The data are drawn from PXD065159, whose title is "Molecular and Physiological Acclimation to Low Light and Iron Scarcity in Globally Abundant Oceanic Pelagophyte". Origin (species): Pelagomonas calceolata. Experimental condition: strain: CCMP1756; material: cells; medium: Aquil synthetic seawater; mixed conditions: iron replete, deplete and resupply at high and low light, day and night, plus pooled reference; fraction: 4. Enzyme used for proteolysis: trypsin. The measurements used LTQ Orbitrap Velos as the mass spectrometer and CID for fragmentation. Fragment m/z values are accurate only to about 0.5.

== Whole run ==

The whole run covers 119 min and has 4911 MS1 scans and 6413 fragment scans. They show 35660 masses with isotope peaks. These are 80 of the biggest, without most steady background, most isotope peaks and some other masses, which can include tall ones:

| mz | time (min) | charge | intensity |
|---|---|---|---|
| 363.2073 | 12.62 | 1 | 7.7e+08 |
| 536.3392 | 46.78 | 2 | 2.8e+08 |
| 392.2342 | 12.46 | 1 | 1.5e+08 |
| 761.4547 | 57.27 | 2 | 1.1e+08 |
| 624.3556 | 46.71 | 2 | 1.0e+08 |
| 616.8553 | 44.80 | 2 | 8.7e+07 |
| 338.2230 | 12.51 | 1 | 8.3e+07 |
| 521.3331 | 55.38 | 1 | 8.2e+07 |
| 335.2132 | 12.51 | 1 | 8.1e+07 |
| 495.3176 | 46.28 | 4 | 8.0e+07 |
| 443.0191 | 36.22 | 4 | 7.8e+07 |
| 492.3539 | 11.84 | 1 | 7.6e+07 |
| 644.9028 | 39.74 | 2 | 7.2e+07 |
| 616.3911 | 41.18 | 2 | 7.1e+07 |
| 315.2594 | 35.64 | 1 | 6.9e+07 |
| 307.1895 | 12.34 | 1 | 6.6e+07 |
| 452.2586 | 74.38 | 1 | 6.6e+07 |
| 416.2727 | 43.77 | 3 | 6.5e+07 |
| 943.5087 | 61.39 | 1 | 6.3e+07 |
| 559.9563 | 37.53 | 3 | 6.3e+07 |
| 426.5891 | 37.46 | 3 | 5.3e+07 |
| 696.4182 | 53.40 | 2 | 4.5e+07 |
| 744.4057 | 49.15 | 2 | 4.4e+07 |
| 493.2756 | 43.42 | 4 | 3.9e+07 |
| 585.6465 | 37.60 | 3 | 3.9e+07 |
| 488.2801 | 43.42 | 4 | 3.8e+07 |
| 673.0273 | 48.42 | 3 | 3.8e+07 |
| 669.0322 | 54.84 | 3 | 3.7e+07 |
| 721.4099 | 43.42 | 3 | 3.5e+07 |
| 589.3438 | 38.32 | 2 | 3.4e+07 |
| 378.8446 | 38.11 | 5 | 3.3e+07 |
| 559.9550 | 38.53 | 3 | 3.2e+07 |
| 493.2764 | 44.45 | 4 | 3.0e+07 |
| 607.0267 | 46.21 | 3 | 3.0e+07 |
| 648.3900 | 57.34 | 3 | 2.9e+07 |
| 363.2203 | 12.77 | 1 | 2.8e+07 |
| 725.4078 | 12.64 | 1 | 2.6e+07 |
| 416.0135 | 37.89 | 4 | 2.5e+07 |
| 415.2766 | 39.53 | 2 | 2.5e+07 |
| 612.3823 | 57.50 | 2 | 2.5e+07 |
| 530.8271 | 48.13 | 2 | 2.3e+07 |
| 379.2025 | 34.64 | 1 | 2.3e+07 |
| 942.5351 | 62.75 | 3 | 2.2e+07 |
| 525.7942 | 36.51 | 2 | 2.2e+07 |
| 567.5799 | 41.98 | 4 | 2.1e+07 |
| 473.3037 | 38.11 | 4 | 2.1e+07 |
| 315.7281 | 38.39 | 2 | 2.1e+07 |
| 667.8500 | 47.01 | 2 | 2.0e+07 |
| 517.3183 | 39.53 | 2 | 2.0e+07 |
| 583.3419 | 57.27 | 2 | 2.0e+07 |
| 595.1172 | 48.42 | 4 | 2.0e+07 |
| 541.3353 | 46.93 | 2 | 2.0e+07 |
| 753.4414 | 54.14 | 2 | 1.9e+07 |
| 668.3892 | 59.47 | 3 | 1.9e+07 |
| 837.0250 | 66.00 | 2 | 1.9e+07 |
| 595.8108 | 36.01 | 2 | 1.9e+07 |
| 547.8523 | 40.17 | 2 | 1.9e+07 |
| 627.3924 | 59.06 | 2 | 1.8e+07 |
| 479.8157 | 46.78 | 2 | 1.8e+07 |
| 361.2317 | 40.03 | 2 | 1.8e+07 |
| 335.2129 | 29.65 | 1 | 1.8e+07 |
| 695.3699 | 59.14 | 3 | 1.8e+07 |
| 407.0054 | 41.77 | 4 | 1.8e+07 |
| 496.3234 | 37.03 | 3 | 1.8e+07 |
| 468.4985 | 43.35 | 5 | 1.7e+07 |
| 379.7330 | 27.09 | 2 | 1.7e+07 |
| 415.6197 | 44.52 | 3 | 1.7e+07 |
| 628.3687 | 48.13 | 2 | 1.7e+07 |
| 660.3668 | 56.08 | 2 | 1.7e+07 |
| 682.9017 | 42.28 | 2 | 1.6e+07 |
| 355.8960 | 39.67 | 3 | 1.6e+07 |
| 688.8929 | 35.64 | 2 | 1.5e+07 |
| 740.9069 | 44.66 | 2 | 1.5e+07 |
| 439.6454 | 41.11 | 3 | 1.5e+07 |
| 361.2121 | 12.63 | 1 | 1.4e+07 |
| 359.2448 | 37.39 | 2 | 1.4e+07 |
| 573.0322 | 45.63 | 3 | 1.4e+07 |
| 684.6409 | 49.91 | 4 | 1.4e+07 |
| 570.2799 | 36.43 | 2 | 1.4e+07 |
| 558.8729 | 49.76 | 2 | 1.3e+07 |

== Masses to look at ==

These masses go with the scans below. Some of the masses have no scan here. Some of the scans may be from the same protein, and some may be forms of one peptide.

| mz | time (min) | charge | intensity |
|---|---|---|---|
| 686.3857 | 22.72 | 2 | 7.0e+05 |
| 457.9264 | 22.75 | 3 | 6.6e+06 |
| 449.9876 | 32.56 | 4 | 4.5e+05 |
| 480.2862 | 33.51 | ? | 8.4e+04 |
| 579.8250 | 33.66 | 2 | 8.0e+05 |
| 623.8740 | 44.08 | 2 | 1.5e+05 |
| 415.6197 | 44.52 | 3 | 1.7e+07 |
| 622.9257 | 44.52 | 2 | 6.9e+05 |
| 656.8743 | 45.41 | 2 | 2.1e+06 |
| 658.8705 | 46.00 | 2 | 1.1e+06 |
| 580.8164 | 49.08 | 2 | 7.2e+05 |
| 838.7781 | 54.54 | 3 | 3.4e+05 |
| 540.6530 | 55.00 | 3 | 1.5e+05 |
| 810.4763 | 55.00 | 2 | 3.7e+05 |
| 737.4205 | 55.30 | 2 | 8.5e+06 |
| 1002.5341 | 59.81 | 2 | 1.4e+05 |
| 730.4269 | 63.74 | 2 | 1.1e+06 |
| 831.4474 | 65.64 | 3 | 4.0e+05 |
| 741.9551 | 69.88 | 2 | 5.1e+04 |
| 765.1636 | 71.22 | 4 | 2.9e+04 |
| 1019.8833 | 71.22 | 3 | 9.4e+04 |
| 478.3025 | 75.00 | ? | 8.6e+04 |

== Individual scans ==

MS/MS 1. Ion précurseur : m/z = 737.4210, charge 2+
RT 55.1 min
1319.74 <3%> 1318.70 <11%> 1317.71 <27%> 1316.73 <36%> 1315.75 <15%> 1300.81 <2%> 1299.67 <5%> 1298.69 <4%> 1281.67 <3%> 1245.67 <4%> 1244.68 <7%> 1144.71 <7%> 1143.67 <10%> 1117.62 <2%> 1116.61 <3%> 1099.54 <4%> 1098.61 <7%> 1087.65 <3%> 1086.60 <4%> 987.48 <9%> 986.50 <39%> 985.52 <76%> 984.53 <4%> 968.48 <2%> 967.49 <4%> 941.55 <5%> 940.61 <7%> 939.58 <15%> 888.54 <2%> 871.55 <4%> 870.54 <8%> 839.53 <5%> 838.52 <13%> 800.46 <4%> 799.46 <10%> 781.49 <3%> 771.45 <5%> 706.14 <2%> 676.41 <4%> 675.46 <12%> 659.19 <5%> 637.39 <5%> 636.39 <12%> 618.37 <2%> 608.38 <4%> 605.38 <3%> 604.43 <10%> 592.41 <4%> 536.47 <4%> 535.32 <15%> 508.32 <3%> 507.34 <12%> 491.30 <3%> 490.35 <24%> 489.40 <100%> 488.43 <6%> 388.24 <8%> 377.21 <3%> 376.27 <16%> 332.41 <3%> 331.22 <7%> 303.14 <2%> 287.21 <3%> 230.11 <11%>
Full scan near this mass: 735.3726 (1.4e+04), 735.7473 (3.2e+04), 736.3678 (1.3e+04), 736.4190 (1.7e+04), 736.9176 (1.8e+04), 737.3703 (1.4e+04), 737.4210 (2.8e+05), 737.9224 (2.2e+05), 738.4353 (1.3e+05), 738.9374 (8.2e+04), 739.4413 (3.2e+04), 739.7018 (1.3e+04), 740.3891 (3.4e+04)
Interpretation: [TMT6plex]-TGFTYADLK[TMT6plex] (99%)
From: Plastid light harvesting protein (PECAL_4P25700, A0A8J2SY82)
Assignments:
331.22  b1
376.27  y1
377.21  y1 isotope
388.24  b2
489.40  y2
490.35  y2 isotope
507.34  a3
535.32  b3
536.47  b3 isotope
604.43  y3
605.38  y3 isotope
608.38  a4
618.37  b4-H2O
636.39  b4
637.39  b4 isotope
675.46  y4
676.41  y4 isotope
771.45  a5
781.49  b5-H2O
799.46  b5
800.46  b5 isotope
838.52  y5
839.53  y5 isotope
870.54  b6
871.55  b6 isotope
939.58  y6
940.61  y6 isotope
967.49  b7-H2O
968.48  b7-H2O isotope
985.52  b7
986.50  b7 isotope
1086.60  y7
1087.65  y7 isotope
1098.61  b8
1099.54  b8 isotope
1143.67  y8
1144.71  y8 isotope

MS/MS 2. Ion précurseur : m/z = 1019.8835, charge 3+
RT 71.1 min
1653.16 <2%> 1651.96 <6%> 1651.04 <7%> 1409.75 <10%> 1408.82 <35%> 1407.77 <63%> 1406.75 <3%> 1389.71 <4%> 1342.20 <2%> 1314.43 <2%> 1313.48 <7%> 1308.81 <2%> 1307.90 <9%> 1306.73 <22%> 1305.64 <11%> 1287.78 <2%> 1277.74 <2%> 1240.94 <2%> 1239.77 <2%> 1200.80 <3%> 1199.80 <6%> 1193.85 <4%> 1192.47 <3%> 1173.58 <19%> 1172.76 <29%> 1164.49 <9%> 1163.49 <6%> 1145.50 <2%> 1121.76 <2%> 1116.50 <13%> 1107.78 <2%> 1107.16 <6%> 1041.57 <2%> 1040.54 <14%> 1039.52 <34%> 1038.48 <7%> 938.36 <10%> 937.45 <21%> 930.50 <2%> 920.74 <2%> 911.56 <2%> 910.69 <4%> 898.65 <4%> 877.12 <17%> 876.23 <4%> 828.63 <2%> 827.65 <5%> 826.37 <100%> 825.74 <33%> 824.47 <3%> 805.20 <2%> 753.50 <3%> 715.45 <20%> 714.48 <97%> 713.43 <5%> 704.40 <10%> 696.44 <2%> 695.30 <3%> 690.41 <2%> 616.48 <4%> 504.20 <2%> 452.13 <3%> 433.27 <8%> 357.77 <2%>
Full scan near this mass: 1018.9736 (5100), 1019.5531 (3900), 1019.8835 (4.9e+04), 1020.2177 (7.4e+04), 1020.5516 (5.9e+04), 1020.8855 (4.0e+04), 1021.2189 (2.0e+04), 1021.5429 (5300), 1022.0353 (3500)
Interpretation: [TMT6plex]-LPYSGYEPGLTPPEQWDAIPLAGK[TMT6plex] (99%)
From: Plastid light harvesting protein (PECAL_6P09510, A0A8J2X4R3)
Assignments:
357.77  y5²⁺
433.27  y2
690.41  b4
704.40  b11²⁺
714.48  y5
715.45  y5 isotope
826.37  y13²⁺
827.65  y6
828.63  y6 isotope
898.65  y7
1039.52  b7
1040.54  b7 isotope
1107.16  b18-H2O²⁺
1116.50  b18²⁺
1172.76  b19²⁺
1199.80  y9
1200.80  y9 isotope
1306.73  b10
1307.90  b10 isotope
1389.71  b11-H2O
1407.77  b11
1408.82  b11 isotope
1651.04  y13
1651.96  y13 isotope

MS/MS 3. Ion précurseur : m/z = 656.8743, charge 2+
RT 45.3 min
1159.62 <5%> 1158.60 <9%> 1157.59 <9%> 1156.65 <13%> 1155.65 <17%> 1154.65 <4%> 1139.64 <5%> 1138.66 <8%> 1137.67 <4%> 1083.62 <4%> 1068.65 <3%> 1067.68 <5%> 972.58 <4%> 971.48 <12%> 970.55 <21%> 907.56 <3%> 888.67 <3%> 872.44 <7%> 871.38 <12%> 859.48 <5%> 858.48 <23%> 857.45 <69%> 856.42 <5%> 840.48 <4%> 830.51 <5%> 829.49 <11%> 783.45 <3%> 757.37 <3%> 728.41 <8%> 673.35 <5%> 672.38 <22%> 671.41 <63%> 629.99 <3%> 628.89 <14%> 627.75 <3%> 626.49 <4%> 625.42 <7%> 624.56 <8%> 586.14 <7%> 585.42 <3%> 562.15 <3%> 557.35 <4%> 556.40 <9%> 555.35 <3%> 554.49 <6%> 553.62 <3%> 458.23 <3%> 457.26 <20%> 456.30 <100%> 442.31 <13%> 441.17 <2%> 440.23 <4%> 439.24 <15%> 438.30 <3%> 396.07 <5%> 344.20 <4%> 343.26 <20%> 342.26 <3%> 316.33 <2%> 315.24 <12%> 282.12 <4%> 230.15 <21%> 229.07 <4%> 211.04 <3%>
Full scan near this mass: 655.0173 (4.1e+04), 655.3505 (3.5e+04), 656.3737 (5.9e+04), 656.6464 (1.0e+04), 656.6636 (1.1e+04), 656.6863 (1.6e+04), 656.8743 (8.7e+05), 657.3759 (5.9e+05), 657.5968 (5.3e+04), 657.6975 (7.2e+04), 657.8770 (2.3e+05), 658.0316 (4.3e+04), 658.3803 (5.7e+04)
Interpretation: [TMT6plex]-IVNDGEPLAR (99%)
From: Peptidase M16 C-terminal domain-containing protein (PECAL_3P19040, A0A8J2WZ61)
Assignments:
229.07  y2-NH3
315.24  a1
342.26  y3-NH3
343.26  b1
438.30  y4-H2O
439.24  y4-NH3
440.23  y4-NH3 isotope
442.31  b2
456.30  y4
457.26  y4 isotope
556.40  b3
557.35  b3 isotope
585.42  y5
671.41  b4
672.38  b4 isotope
728.41  b5
757.37  y7
829.49  a6
840.48  b6-NH3
857.45  b6
858.48  b6 isotope
871.38  y8
872.44  y8 isotope
970.55  y9
971.48  y9 isotope
1067.68  b8
1068.65  b8 isotope
1138.66  b9
1139.64  b9 isotope

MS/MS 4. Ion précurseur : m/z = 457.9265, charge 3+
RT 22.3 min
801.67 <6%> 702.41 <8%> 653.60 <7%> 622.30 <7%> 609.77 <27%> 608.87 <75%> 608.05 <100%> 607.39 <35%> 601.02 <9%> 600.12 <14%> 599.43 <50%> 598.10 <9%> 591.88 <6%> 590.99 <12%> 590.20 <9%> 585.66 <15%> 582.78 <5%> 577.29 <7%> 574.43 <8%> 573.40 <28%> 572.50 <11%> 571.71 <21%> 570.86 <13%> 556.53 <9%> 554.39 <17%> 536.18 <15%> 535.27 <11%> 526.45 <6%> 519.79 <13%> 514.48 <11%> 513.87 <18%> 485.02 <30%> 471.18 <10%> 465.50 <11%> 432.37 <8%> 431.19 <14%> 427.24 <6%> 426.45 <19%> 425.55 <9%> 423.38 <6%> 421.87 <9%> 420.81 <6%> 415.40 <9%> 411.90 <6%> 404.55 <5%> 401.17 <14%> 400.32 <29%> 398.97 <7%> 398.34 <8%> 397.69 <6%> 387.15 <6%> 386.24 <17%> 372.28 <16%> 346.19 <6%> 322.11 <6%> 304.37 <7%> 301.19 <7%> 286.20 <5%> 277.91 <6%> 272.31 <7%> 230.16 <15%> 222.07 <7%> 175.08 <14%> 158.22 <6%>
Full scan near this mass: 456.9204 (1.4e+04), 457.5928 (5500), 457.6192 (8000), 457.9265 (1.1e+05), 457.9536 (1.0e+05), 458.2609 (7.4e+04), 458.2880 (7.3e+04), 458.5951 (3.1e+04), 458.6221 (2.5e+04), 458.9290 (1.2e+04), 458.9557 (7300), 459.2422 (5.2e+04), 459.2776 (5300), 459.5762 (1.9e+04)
Interpretation: [TMT6plex]-GRQVEINNGR (99%)
From: Plastid light harvesting protein (PECAL_6P09510, A0A8J2X4R3)
Assignments:
175.08  y1
286.20  b3²⁺
346.19  y3
400.32  b5²⁺
415.40  a2
465.50  y8²⁺
513.87  b7²⁺
554.39  b3-NH3
570.86  b8²⁺
573.40  y5
574.43  y5 isotope
599.43  b9²⁺
702.41  y6

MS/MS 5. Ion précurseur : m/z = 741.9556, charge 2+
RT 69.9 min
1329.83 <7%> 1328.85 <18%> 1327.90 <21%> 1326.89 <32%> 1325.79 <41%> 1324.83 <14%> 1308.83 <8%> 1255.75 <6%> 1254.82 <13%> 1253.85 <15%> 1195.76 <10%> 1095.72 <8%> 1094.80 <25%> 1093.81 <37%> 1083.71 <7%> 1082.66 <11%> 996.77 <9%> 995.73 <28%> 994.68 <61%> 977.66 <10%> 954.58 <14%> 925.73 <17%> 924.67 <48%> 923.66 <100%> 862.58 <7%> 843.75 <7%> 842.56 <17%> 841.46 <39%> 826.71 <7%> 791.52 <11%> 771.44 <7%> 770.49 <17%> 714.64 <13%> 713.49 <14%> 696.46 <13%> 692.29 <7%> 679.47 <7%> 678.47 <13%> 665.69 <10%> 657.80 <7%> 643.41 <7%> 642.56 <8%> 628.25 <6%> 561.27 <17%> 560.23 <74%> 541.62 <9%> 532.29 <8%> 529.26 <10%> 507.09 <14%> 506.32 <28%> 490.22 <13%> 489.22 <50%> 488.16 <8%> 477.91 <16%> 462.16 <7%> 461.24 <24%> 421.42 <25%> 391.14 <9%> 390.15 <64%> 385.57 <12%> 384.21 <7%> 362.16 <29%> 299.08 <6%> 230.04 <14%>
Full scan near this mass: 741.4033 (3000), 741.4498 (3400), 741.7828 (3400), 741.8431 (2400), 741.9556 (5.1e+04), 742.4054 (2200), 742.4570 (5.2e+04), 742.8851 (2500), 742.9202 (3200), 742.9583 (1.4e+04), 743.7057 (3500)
Interpretation: [TMT6plex]-C[Carbamidomethyl]VAPLALGALLR (99%)
From: Major facilitator superfamily (MFS) profile domain-containing protein (PCAL00307_LOCUS17178, A0A7S4EB72)
Assignments:
362.16  a1
384.21  y3-NH3
390.15  b1
391.14  b1 isotope
461.24  a2
489.22  b2
490.22  b2 isotope
529.26  y5
532.29  a3
560.23  b3
561.27  b3 isotope
642.56  y6
696.46  y7-NH3
713.49  y7
770.49  b5
771.44  b5 isotope
826.71  y8
841.46  b6
842.56  b6 isotope
923.66  y9
924.67  y9 isotope
954.58  b7
977.66  y10-NH3
994.68  y10
995.73  y10 isotope
1082.66  b9
1083.71  b9 isotope
1093.81  y11
1094.80  y11 isotope
1195.76  b10
1308.83  b11

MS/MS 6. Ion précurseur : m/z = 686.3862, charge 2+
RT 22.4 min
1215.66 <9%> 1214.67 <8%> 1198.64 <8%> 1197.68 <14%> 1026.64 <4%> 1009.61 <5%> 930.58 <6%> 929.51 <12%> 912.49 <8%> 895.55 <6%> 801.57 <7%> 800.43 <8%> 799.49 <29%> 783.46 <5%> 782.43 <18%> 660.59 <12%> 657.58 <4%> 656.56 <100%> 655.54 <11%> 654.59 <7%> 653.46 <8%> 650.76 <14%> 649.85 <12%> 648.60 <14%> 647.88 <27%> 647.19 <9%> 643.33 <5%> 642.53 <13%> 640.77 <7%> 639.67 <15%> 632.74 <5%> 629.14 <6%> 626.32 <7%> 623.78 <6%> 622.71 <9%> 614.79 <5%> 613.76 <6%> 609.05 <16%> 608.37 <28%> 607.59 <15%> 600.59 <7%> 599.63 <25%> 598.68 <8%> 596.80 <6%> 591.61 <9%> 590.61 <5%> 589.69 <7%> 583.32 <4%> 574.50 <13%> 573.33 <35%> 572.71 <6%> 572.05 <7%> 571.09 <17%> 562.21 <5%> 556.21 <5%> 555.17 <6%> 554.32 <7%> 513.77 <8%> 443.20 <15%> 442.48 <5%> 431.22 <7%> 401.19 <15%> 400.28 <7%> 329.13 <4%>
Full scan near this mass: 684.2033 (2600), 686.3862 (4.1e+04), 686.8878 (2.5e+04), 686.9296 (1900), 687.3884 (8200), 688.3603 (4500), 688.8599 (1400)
The same neutral mass as scan 4, in a different charge state and at about the same time. Recurring here: scan 4's b7²⁺, b8²⁺ and y5.
Interpretation: [TMT6plex]-GRQVEINNGR (99%)
From: Plastid light harvesting protein (PECAL_6P09510, A0A8J2X4R3)
Assignments:
329.13  y3-NH3
401.19  y7²⁺
443.20  y4-NH3 or b2
513.77  b7²⁺
554.32  b3-NH3
571.09  b8²⁺
573.33  y5
574.50  y5 isotope
642.53  a4
653.46  b4-NH3
782.43  b5-NH3
799.49  b5
800.43  b5 isotope
895.55  b6-NH3
912.49  b6 or y8-NH3
929.51  y8
930.58  y8 isotope
1009.61  b7-NH3
1026.64  b7
1197.68  b9
1198.64  b9 isotope

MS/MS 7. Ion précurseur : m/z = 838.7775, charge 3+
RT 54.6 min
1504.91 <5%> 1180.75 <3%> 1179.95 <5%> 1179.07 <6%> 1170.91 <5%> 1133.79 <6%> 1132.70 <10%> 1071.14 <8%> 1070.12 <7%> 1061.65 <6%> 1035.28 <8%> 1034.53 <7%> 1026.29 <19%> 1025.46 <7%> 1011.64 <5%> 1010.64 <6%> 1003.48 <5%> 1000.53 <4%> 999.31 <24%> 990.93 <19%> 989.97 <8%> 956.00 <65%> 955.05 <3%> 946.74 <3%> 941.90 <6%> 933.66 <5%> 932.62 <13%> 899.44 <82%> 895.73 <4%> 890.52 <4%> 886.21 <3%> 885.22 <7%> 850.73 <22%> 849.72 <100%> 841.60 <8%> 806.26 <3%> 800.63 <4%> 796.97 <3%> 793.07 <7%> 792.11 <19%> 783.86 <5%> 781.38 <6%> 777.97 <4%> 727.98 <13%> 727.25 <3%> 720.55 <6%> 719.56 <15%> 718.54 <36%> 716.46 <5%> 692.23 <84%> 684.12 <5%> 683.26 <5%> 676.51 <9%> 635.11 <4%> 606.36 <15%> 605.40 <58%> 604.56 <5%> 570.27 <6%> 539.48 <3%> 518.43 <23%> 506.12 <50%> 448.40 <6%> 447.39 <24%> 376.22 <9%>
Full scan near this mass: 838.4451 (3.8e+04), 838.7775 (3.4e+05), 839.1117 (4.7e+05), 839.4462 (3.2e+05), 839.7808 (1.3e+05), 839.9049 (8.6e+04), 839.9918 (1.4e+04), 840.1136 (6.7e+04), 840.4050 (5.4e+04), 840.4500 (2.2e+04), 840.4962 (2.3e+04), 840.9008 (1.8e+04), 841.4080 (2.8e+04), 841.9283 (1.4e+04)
Interpretation: [TMT6plex]-RLPNANDEQDAEDVLSAAK[TMT6plex] (99%)
From: Ubiquitin-like 1-activating enzyme E1A (PECAL_6P05770, A0A8J2T0A4)
Assignments:
376.22  y1
447.39  y2
506.12  b7²⁺
518.43  y3
605.40  y4
606.36  y4 isotope
692.23  b10²⁺
718.54  y5
719.56  y5 isotope
792.11  b12²⁺
800.63  y6-NH3
849.72  b13²⁺
932.62  y7
933.66  y7 isotope
989.97  b16-H2O²⁺
999.31  b16²⁺
1010.64  b7
1011.64  b7 isotope
1034.53  b17²⁺
1061.65  y8
1070.12  b18²⁺
1132.70  y9
1133.79  y9 isotope
1504.91  y12

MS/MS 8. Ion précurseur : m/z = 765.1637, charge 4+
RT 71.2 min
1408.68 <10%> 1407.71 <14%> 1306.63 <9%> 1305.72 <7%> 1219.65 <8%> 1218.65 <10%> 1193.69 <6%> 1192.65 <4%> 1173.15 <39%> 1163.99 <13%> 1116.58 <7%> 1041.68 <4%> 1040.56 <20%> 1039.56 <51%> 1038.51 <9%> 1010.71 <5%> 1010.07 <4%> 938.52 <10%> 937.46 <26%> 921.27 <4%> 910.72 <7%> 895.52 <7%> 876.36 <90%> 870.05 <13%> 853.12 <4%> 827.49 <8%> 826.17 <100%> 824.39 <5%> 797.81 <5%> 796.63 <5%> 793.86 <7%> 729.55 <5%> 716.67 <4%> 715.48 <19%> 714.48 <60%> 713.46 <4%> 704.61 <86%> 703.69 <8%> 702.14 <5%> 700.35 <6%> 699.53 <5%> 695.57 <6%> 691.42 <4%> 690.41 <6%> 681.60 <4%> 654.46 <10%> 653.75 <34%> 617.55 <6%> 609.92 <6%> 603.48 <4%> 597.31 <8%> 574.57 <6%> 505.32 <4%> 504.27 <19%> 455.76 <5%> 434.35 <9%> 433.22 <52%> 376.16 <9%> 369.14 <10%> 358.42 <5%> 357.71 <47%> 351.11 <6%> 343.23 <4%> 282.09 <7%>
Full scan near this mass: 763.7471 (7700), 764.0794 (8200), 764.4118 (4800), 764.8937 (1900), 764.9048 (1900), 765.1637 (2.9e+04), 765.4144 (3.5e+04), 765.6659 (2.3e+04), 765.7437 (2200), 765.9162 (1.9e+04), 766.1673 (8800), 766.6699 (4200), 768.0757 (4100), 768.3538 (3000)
The same neutral mass as scan 2, in a different charge state and at about the same time. Shared peaks include that scan's b10, b11, b11²⁺, y2, y5, y5²⁺, y6 and y13²⁺.
Interpretation: [TMT6plex]-LPYSGYEPGLTPPEQWDAIPLAGK[TMT6plex] (99%)
From: Plastid light harvesting protein (PECAL_6P09510, A0A8J2X4R3)
Assignments:
343.23  b1
357.71  y5²⁺
376.16  y1
433.22  y2
434.35  y2 isotope
504.27  y3
505.32  y3 isotope
597.31  b9²⁺
653.75  b10²⁺
690.41  b4
704.61  b11²⁺
714.48  y5
715.48  y5 isotope
826.17  y13²⁺
827.49  y6
876.36  y14²⁺
1010.07  y17²⁺
1039.56  b7
1040.56  b7 isotope
1163.99  b19-H2O²⁺ or b19-NH3²⁺
1193.69  b9
1306.63  b10
1407.71  b11
1408.68  b11 isotope

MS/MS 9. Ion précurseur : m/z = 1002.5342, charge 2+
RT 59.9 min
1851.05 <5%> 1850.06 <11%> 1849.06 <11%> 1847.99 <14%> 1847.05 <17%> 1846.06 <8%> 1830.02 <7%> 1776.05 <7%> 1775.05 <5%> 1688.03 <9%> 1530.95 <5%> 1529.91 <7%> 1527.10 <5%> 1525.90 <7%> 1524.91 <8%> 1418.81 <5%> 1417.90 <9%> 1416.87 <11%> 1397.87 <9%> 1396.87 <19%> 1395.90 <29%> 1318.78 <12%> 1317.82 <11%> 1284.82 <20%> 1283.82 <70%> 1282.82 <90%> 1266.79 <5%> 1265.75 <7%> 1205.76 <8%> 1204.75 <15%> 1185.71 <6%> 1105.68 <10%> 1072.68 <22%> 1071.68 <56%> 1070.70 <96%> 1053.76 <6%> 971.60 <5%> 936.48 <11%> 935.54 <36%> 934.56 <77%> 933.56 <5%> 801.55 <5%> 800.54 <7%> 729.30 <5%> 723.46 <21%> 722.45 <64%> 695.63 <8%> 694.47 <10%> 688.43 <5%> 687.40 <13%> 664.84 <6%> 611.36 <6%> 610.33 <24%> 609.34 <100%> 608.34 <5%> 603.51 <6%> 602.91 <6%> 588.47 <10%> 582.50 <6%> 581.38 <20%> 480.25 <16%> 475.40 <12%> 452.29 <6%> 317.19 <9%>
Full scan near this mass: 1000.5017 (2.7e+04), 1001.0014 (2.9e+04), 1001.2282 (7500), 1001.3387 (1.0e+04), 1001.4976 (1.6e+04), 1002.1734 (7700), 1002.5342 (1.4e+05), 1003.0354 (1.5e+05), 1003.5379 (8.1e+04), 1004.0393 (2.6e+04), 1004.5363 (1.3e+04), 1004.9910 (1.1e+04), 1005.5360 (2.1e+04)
Interpretation: [TMT6plex]-SYELPDGNVIVIGNER (99%)
From: Actin (PECAL_3P16930, A0A8J2X2J8)
Assignments:
317.19  b1
452.29  a2
475.40  y4
480.25  b2
581.38  a3
588.47  y5
609.34  b3
610.33  b3 isotope
687.40  y6
688.43  y6 isotope
694.47  a4
722.45  b4
723.46  b4 isotope
800.54  y7
934.56  b6
935.54  b6 isotope
1053.76  y10-NH3
1070.70  y10
1071.68  y10 isotope
1105.68  b8
1185.71  y11
1204.75  b9
1205.76  b9 isotope
1265.75  y12-NH3
1266.79  y12-NH3 isotope
1282.82  y12
1283.82  y12 isotope
1317.82  b10
1395.90  y13
1396.87  y13 isotope
1416.87  b11
1417.90  b11 isotope
1524.91  y14
1525.90  y14 isotope
1529.91  b12
1530.95  b12 isotope
1688.03  y15
1830.02  b15

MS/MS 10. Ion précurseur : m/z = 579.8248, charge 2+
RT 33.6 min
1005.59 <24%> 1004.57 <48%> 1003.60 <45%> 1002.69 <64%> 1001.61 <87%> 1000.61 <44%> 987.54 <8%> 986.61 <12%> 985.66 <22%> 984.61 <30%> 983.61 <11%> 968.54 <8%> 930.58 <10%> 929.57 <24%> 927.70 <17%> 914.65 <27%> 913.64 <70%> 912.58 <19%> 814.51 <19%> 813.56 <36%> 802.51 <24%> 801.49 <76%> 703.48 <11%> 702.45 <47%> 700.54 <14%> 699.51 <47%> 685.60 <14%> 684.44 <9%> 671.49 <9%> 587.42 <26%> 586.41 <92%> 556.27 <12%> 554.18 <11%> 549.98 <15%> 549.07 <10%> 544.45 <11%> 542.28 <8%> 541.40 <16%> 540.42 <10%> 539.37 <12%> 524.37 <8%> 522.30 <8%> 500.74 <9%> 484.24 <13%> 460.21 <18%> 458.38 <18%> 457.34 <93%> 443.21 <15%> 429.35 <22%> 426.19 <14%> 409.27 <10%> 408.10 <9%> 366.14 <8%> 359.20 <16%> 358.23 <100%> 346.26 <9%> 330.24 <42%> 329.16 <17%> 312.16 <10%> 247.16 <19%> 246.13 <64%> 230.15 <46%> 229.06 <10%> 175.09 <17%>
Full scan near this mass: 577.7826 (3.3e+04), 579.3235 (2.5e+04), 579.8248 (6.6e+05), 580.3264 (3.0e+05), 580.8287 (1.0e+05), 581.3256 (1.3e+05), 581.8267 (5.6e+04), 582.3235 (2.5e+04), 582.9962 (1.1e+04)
Compared with scan 4, the neutral mass is about 213.12 Da lighter. The peaks in common include that scan's y1, y3 and y6.
Interpretation: [TMT6plex]-QVEINNGR (99%)
From: Plastid light harvesting protein (PECAL_6P09510, A0A8J2X4R3)
Assignments:
175.09  y1
330.24  a1
346.26  y3
358.23  b1
359.20  b1 isotope
429.35  a2
457.34  b2
458.38  b2 isotope
460.21  y4
586.41  b3
587.42  b3 isotope
671.49  a4
684.44  y6-H2O
699.51  b4
700.54  b4 isotope
702.45  y6
703.48  y6 isotope
801.49  y7
802.51  y7 isotope
813.56  b5
814.51  b5 isotope
927.70  b6
984.61  b7
985.66  b7 isotope

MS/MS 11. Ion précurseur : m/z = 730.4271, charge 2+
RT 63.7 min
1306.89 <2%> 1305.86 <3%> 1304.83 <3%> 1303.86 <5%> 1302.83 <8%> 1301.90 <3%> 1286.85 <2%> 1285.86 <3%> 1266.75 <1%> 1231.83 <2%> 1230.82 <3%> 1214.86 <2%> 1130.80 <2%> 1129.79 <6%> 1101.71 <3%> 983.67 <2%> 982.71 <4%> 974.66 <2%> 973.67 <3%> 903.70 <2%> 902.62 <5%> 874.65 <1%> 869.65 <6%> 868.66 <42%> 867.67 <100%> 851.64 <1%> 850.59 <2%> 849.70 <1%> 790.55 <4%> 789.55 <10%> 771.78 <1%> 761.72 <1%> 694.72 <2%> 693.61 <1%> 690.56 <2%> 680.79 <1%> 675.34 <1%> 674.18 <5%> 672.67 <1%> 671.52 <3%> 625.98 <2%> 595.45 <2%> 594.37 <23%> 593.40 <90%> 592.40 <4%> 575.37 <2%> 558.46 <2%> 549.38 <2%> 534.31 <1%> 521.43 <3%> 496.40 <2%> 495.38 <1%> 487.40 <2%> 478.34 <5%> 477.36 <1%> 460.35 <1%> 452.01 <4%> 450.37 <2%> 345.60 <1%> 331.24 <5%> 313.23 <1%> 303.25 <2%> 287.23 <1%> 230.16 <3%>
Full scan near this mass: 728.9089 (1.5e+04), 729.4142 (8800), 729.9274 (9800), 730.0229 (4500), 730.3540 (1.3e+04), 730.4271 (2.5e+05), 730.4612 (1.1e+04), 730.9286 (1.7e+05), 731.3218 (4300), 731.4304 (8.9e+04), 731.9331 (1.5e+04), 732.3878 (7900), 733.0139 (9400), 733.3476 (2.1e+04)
Interpretation: [TMT6plex]-TFDPVLAQLAR (99%)
From: Eukaryotic translation initiation factor 3 subunit L (PCAL00307_LOCUS10682, A0A7S3ZVD0)
Assignments:
331.24  b1
450.37  a2
478.34  b2
487.40  y4
558.46  y5
575.37  b3-H2O
593.40  b3
594.37  b3 isotope
671.52  y6
672.67  y6 isotope
690.56  b4
789.55  b5
790.55  b5 isotope
850.59  y8-NH3
851.64  y8-NH3 isotope
867.67  y8
868.66  y8 isotope
902.62  b6
903.70  b6 isotope
973.67  b7
974.66  b7 isotope
982.71  y9
983.67  y9 isotope
1101.71  b8
1129.79  y10
1130.80  y10 isotope
1285.86  b10
1286.85  b10 isotope

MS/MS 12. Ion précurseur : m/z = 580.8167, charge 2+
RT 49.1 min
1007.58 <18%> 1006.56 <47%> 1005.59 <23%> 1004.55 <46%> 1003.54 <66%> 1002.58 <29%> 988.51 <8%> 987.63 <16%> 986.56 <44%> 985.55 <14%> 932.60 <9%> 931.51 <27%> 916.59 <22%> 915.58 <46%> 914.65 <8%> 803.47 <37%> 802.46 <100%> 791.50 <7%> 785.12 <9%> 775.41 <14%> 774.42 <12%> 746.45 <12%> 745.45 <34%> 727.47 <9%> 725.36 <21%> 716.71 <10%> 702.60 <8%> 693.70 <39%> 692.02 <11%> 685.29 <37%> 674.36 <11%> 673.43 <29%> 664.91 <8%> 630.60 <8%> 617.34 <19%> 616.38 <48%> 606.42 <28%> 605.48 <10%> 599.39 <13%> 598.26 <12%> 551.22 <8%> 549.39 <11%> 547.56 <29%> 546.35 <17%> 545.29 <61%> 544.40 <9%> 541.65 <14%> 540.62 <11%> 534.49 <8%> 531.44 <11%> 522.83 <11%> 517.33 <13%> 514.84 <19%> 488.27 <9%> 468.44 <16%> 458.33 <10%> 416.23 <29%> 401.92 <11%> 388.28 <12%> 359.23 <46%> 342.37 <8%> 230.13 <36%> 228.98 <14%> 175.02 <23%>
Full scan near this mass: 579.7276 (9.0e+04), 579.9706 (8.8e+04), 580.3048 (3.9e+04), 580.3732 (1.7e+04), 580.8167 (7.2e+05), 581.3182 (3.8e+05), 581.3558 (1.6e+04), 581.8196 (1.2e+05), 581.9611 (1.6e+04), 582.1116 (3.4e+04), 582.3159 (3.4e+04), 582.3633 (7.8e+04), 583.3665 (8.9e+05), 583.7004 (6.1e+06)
Interpretation: [TMT6plex]-WEQELAR (95%)
From: glutamate synthase (ferredoxin) (PCAL00307_LOCUS14131, A0A7S3ZZ22)
Assignments:
175.02  y1
342.37  y3-NH3
359.23  y3
388.28  a1
416.23  b1
488.27  y4
517.33  a2
545.29  b2
546.35  b2 isotope
599.39  y5-NH3
616.38  y5
617.34  y5 isotope
673.43  b3
674.36  b3 isotope
745.45  y6
746.45  y6 isotope
774.42  a4
802.46  b4
803.47  b4 isotope
915.58  b5
916.59  b5 isotope
986.56  b6
987.63  b6 isotope

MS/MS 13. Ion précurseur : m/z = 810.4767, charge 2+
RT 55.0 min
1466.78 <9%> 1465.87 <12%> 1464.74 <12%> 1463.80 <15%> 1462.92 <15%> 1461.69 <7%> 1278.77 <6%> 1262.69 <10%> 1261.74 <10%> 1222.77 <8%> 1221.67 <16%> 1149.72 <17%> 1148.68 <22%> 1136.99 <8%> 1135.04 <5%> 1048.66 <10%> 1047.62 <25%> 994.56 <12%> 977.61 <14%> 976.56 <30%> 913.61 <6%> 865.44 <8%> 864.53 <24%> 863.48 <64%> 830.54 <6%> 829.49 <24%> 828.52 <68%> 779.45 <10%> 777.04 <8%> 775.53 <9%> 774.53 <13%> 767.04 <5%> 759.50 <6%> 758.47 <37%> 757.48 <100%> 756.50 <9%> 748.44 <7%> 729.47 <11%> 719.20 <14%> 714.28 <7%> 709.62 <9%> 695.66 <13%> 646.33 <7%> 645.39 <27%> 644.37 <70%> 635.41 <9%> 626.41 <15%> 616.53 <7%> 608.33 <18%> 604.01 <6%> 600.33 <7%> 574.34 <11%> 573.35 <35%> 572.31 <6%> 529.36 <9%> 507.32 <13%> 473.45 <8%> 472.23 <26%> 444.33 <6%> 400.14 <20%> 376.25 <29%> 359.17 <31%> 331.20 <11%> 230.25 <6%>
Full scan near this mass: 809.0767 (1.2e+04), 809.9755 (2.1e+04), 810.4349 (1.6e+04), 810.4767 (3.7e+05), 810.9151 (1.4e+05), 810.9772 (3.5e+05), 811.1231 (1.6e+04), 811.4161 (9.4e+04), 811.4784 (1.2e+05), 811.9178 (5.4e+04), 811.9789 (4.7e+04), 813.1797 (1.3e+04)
Interpretation: [TMT6plex]-ELTALAPSTMK[TMT6plex] (99%)
From: Actin (PECAL_3P16930, A0A8J2X2J8)
Assignments:
331.20  a1
359.17  b1
376.25  y1
444.33  a2
472.23  b2
507.32  y2
573.35  b3
574.34  b3 isotope
608.33  y3
616.53  a4
626.41  b4-H2O
644.37  b4
645.39  b4 isotope
729.47  a5
757.48  b5
758.47  b5 isotope
774.53  y5-H2O
828.52  b6
829.49  b6 isotope
863.48  y6
864.53  y6 isotope
976.56  y7
977.61  y7 isotope
994.56  b8-H2O
1047.62  y8
1048.66  y8 isotope
1148.68  y9
1149.72  y9 isotope
1261.74  y10

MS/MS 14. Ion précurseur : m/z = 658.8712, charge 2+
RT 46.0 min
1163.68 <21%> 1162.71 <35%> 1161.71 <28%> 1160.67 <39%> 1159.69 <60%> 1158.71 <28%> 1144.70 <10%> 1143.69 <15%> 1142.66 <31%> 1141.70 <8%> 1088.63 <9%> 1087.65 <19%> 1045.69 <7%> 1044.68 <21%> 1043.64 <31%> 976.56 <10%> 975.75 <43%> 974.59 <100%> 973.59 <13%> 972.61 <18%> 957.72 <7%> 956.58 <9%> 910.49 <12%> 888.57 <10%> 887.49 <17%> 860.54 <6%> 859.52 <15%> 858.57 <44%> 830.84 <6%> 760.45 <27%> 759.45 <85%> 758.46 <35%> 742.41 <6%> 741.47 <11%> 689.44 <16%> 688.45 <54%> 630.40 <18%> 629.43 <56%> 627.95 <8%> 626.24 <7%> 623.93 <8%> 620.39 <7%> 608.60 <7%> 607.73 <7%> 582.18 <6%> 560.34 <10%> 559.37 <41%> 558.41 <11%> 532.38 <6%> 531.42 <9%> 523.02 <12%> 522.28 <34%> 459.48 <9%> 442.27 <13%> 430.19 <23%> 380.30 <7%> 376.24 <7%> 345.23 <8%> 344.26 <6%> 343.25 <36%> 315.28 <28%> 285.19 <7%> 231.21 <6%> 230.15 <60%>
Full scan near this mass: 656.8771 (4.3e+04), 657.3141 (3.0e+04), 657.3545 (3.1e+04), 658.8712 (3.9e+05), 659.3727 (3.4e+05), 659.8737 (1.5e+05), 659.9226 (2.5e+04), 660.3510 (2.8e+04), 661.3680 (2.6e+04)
Interpretation: [TMT6plex]-ISEEAVNAVR (99%)
From: glutamate synthase (ferredoxin) (PCAL00307_LOCUS14131, A0A7S3ZZ22)
Assignments:
315.28  a1
343.25  b1
345.23  y3
430.19  b2
442.27  y4-NH3
531.42  a3
558.41  y5
559.37  b3
560.34  b3 isotope
629.43  y6
630.40  y6 isotope
688.45  b4
689.44  b4 isotope
741.47  b5-H2O or y7-NH3
758.46  y7
759.45  b5
760.45  b5 isotope
858.57  b6
859.52  b6 isotope
887.49  y8
888.57  y8 isotope
956.58  y9-H2O
957.72  y9-H2O isotope
972.61  b7
973.59  b7 isotope
974.59  y9
975.75  y9 isotope
1043.64  b8
1044.68  b8 isotope
1142.66  b9
1143.69  b9 isotope

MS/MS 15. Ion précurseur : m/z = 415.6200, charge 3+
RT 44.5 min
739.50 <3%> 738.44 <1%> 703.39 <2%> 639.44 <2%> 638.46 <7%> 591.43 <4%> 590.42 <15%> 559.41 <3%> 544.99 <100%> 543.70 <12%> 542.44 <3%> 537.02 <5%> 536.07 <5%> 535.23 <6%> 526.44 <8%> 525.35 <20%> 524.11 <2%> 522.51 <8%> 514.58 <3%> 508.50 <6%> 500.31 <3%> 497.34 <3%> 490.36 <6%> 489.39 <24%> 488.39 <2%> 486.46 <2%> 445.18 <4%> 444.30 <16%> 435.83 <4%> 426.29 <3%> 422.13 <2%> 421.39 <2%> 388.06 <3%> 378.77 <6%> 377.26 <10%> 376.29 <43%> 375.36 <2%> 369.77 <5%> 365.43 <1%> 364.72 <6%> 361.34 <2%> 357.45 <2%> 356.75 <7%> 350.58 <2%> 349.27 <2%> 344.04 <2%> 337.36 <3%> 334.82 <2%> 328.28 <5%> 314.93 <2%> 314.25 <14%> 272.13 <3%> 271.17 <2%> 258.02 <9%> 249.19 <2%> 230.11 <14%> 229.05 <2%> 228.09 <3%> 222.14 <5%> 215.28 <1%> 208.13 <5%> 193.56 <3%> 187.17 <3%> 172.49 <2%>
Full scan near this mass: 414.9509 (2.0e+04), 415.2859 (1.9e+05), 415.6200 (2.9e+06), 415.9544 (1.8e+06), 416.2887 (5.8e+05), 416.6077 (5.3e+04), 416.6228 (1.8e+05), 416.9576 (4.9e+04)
Interpretation: [TMT6plex]-RGVLTLK[TMT6plex] (99%)
From: Actin (PECAL_3P16930, A0A8J2X2J8)
Assignments:
376.29  y1
377.26  y1 isotope
489.39  y2
490.36  y2 isotope
525.35  b3-NH3
526.44  b3-NH3 isotope
542.44  b3
590.42  y3
591.43  y3 isotope
703.39  y4

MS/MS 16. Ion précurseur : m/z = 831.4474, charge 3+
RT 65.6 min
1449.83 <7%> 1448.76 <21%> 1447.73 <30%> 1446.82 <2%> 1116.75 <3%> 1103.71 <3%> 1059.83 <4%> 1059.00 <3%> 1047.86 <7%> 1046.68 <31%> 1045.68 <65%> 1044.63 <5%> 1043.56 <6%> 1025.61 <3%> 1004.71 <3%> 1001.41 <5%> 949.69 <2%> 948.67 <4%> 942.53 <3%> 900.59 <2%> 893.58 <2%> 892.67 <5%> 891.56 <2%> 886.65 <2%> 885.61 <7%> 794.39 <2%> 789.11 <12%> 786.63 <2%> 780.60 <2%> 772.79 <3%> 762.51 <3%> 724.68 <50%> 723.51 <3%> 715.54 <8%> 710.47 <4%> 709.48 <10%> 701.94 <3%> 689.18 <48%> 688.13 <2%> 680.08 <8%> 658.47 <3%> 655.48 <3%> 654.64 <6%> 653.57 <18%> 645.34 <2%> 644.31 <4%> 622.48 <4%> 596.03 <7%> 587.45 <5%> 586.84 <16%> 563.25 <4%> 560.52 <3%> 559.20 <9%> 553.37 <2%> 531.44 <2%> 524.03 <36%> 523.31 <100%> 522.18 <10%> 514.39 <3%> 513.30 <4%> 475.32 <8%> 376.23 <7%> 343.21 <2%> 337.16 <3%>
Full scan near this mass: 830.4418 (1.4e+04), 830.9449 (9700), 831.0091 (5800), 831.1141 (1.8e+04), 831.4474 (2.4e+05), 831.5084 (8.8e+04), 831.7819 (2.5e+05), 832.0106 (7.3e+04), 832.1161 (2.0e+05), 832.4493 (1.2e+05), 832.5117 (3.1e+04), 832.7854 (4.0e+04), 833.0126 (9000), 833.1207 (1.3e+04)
Interpretation: [TMT6plex]-LPDVC[Carbamidomethyl]AGTFDAAPPAASFVK[TMT6plex] (99%)
From: Uncharacterized protein (PCAL00307_LOCUS13560, A0A7S3ZYG7)
Assignments:
343.21  b1
376.23  y1
475.32  y2
522.18  b8²⁺
523.31  y8²⁺
559.20  y9²⁺
586.84  b9-H2O²⁺
622.48  y3
644.31  b10-H2O²⁺
653.57  b10²⁺
689.18  b11²⁺
709.48  y4
710.47  y4 isotope
724.68  b12²⁺
762.51  y5-H2O
780.60  y5
885.61  b6
886.65  b6 isotope
892.67  b16²⁺
942.53  b7
948.67  y7
949.69  y7 isotope
1025.61  b8-H2O
1043.56  b8
1044.63  b8 isotope
1045.68  y8
1046.68  y8 isotope
1116.75  y9
1447.73  b12
1448.76  b12 isotope

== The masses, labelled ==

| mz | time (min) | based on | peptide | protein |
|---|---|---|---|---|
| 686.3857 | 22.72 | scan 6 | [TMT6plex]-GRQVEINNGR | Plastid light harvesting protein (A0A8J2X4R3) |
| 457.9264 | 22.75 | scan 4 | [TMT6plex]-GRQVEINNGR | Plastid light harvesting protein (A0A8J2X4R3) |
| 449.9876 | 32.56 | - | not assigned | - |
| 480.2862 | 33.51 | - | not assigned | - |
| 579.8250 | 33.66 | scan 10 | [TMT6plex]-QVEINNGR | Plastid light harvesting protein (A0A8J2X4R3) |
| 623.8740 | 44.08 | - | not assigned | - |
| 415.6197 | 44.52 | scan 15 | [TMT6plex]-RGVLTLK[TMT6plex] | Actin (A0A8J2X2J8) |
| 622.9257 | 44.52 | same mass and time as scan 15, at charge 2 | [TMT6plex]-RGVLTLK[TMT6plex] | Actin (A0A8J2X2J8) |
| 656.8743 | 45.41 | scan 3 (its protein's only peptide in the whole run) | [TMT6plex]-IVNDGEPLAR | Peptidase M16 C-terminal domain-containing protein (A0A8J2WZ61) (rests on one peptide) |
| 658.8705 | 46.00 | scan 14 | [TMT6plex]-ISEEAVNAVR | glutamate synthase (ferredoxin) (A0A7S3ZZ22) |
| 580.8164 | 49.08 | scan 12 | [TMT6plex]-WEQELAR | glutamate synthase (ferredoxin) (A0A7S3ZZ22) |
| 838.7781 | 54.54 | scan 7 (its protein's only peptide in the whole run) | [TMT6plex]-RLPNANDEQDAEDVLSAAK[TMT6plex] | Ubiquitin-like 1-activating enzyme E1A (A0A8J2T0A4) (rests on one peptide) |
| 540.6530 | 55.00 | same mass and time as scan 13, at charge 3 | [TMT6plex]-ELTALAPSTMK[TMT6plex] | Actin (A0A8J2X2J8) |
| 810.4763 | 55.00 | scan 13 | [TMT6plex]-ELTALAPSTMK[TMT6plex] | Actin (A0A8J2X2J8) |
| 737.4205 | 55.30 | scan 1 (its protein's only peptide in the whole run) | [TMT6plex]-TGFTYADLK[TMT6plex] | Plastid light harvesting protein (A0A8J2SY82) (rests on one peptide) |
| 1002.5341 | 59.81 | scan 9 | [TMT6plex]-SYELPDGNVIVIGNER | Actin (A0A8J2X2J8) |
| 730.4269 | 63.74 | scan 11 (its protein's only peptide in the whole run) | [TMT6plex]-TFDPVLAQLAR | Eukaryotic translation initiation factor 3 subunit L (A0A7S3ZVD0) (rests on one peptide) |
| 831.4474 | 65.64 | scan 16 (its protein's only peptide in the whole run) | [TMT6plex]-LPDVC[Carbamidomethyl]AGTFDAAPPAASFVK[TMT6plex] | Uncharacterized protein (A0A7S3ZYG7) (rests on one peptide) |
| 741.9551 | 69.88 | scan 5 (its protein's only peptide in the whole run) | [TMT6plex]-C[Carbamidomethyl]VAPLALGALLR | Major facilitator superfamily (MFS) profile domain-containing protein (A0A7S4EB72) (rests on one peptide) |
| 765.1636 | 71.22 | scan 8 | [TMT6plex]-LPYSGYEPGLTPPEQWDAIPLAGK[TMT6plex] | Plastid light harvesting protein (A0A8J2X4R3) |
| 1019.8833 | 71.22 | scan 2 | [TMT6plex]-LPYSGYEPGLTPPEQWDAIPLAGK[TMT6plex] | Plastid light harvesting protein (A0A8J2X4R3) |
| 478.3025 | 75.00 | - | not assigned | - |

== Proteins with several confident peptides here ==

- Scans 2, 4, 6, 8 and 10: 3 peptides of Plastid light harvesting protein (PECAL_6P09510, A0A8J2X4R3). These scans cover residues 107-130 and 190-199 of its 276 residues.
- Scans 9, 13 and 15: 3 peptides of Actin (PECAL_3P16930, A0A8J2X2J8). These scans cover residues 64-70, 241-256 and 318-328 of its 377 residues.
- Scans 12 and 14: 2 peptides of glutamate synthase (ferredoxin) (PCAL00307_LOCUS14131, A0A7S3ZZ22). These scans cover residues 533-539 and 700-709 of its 1637 residues.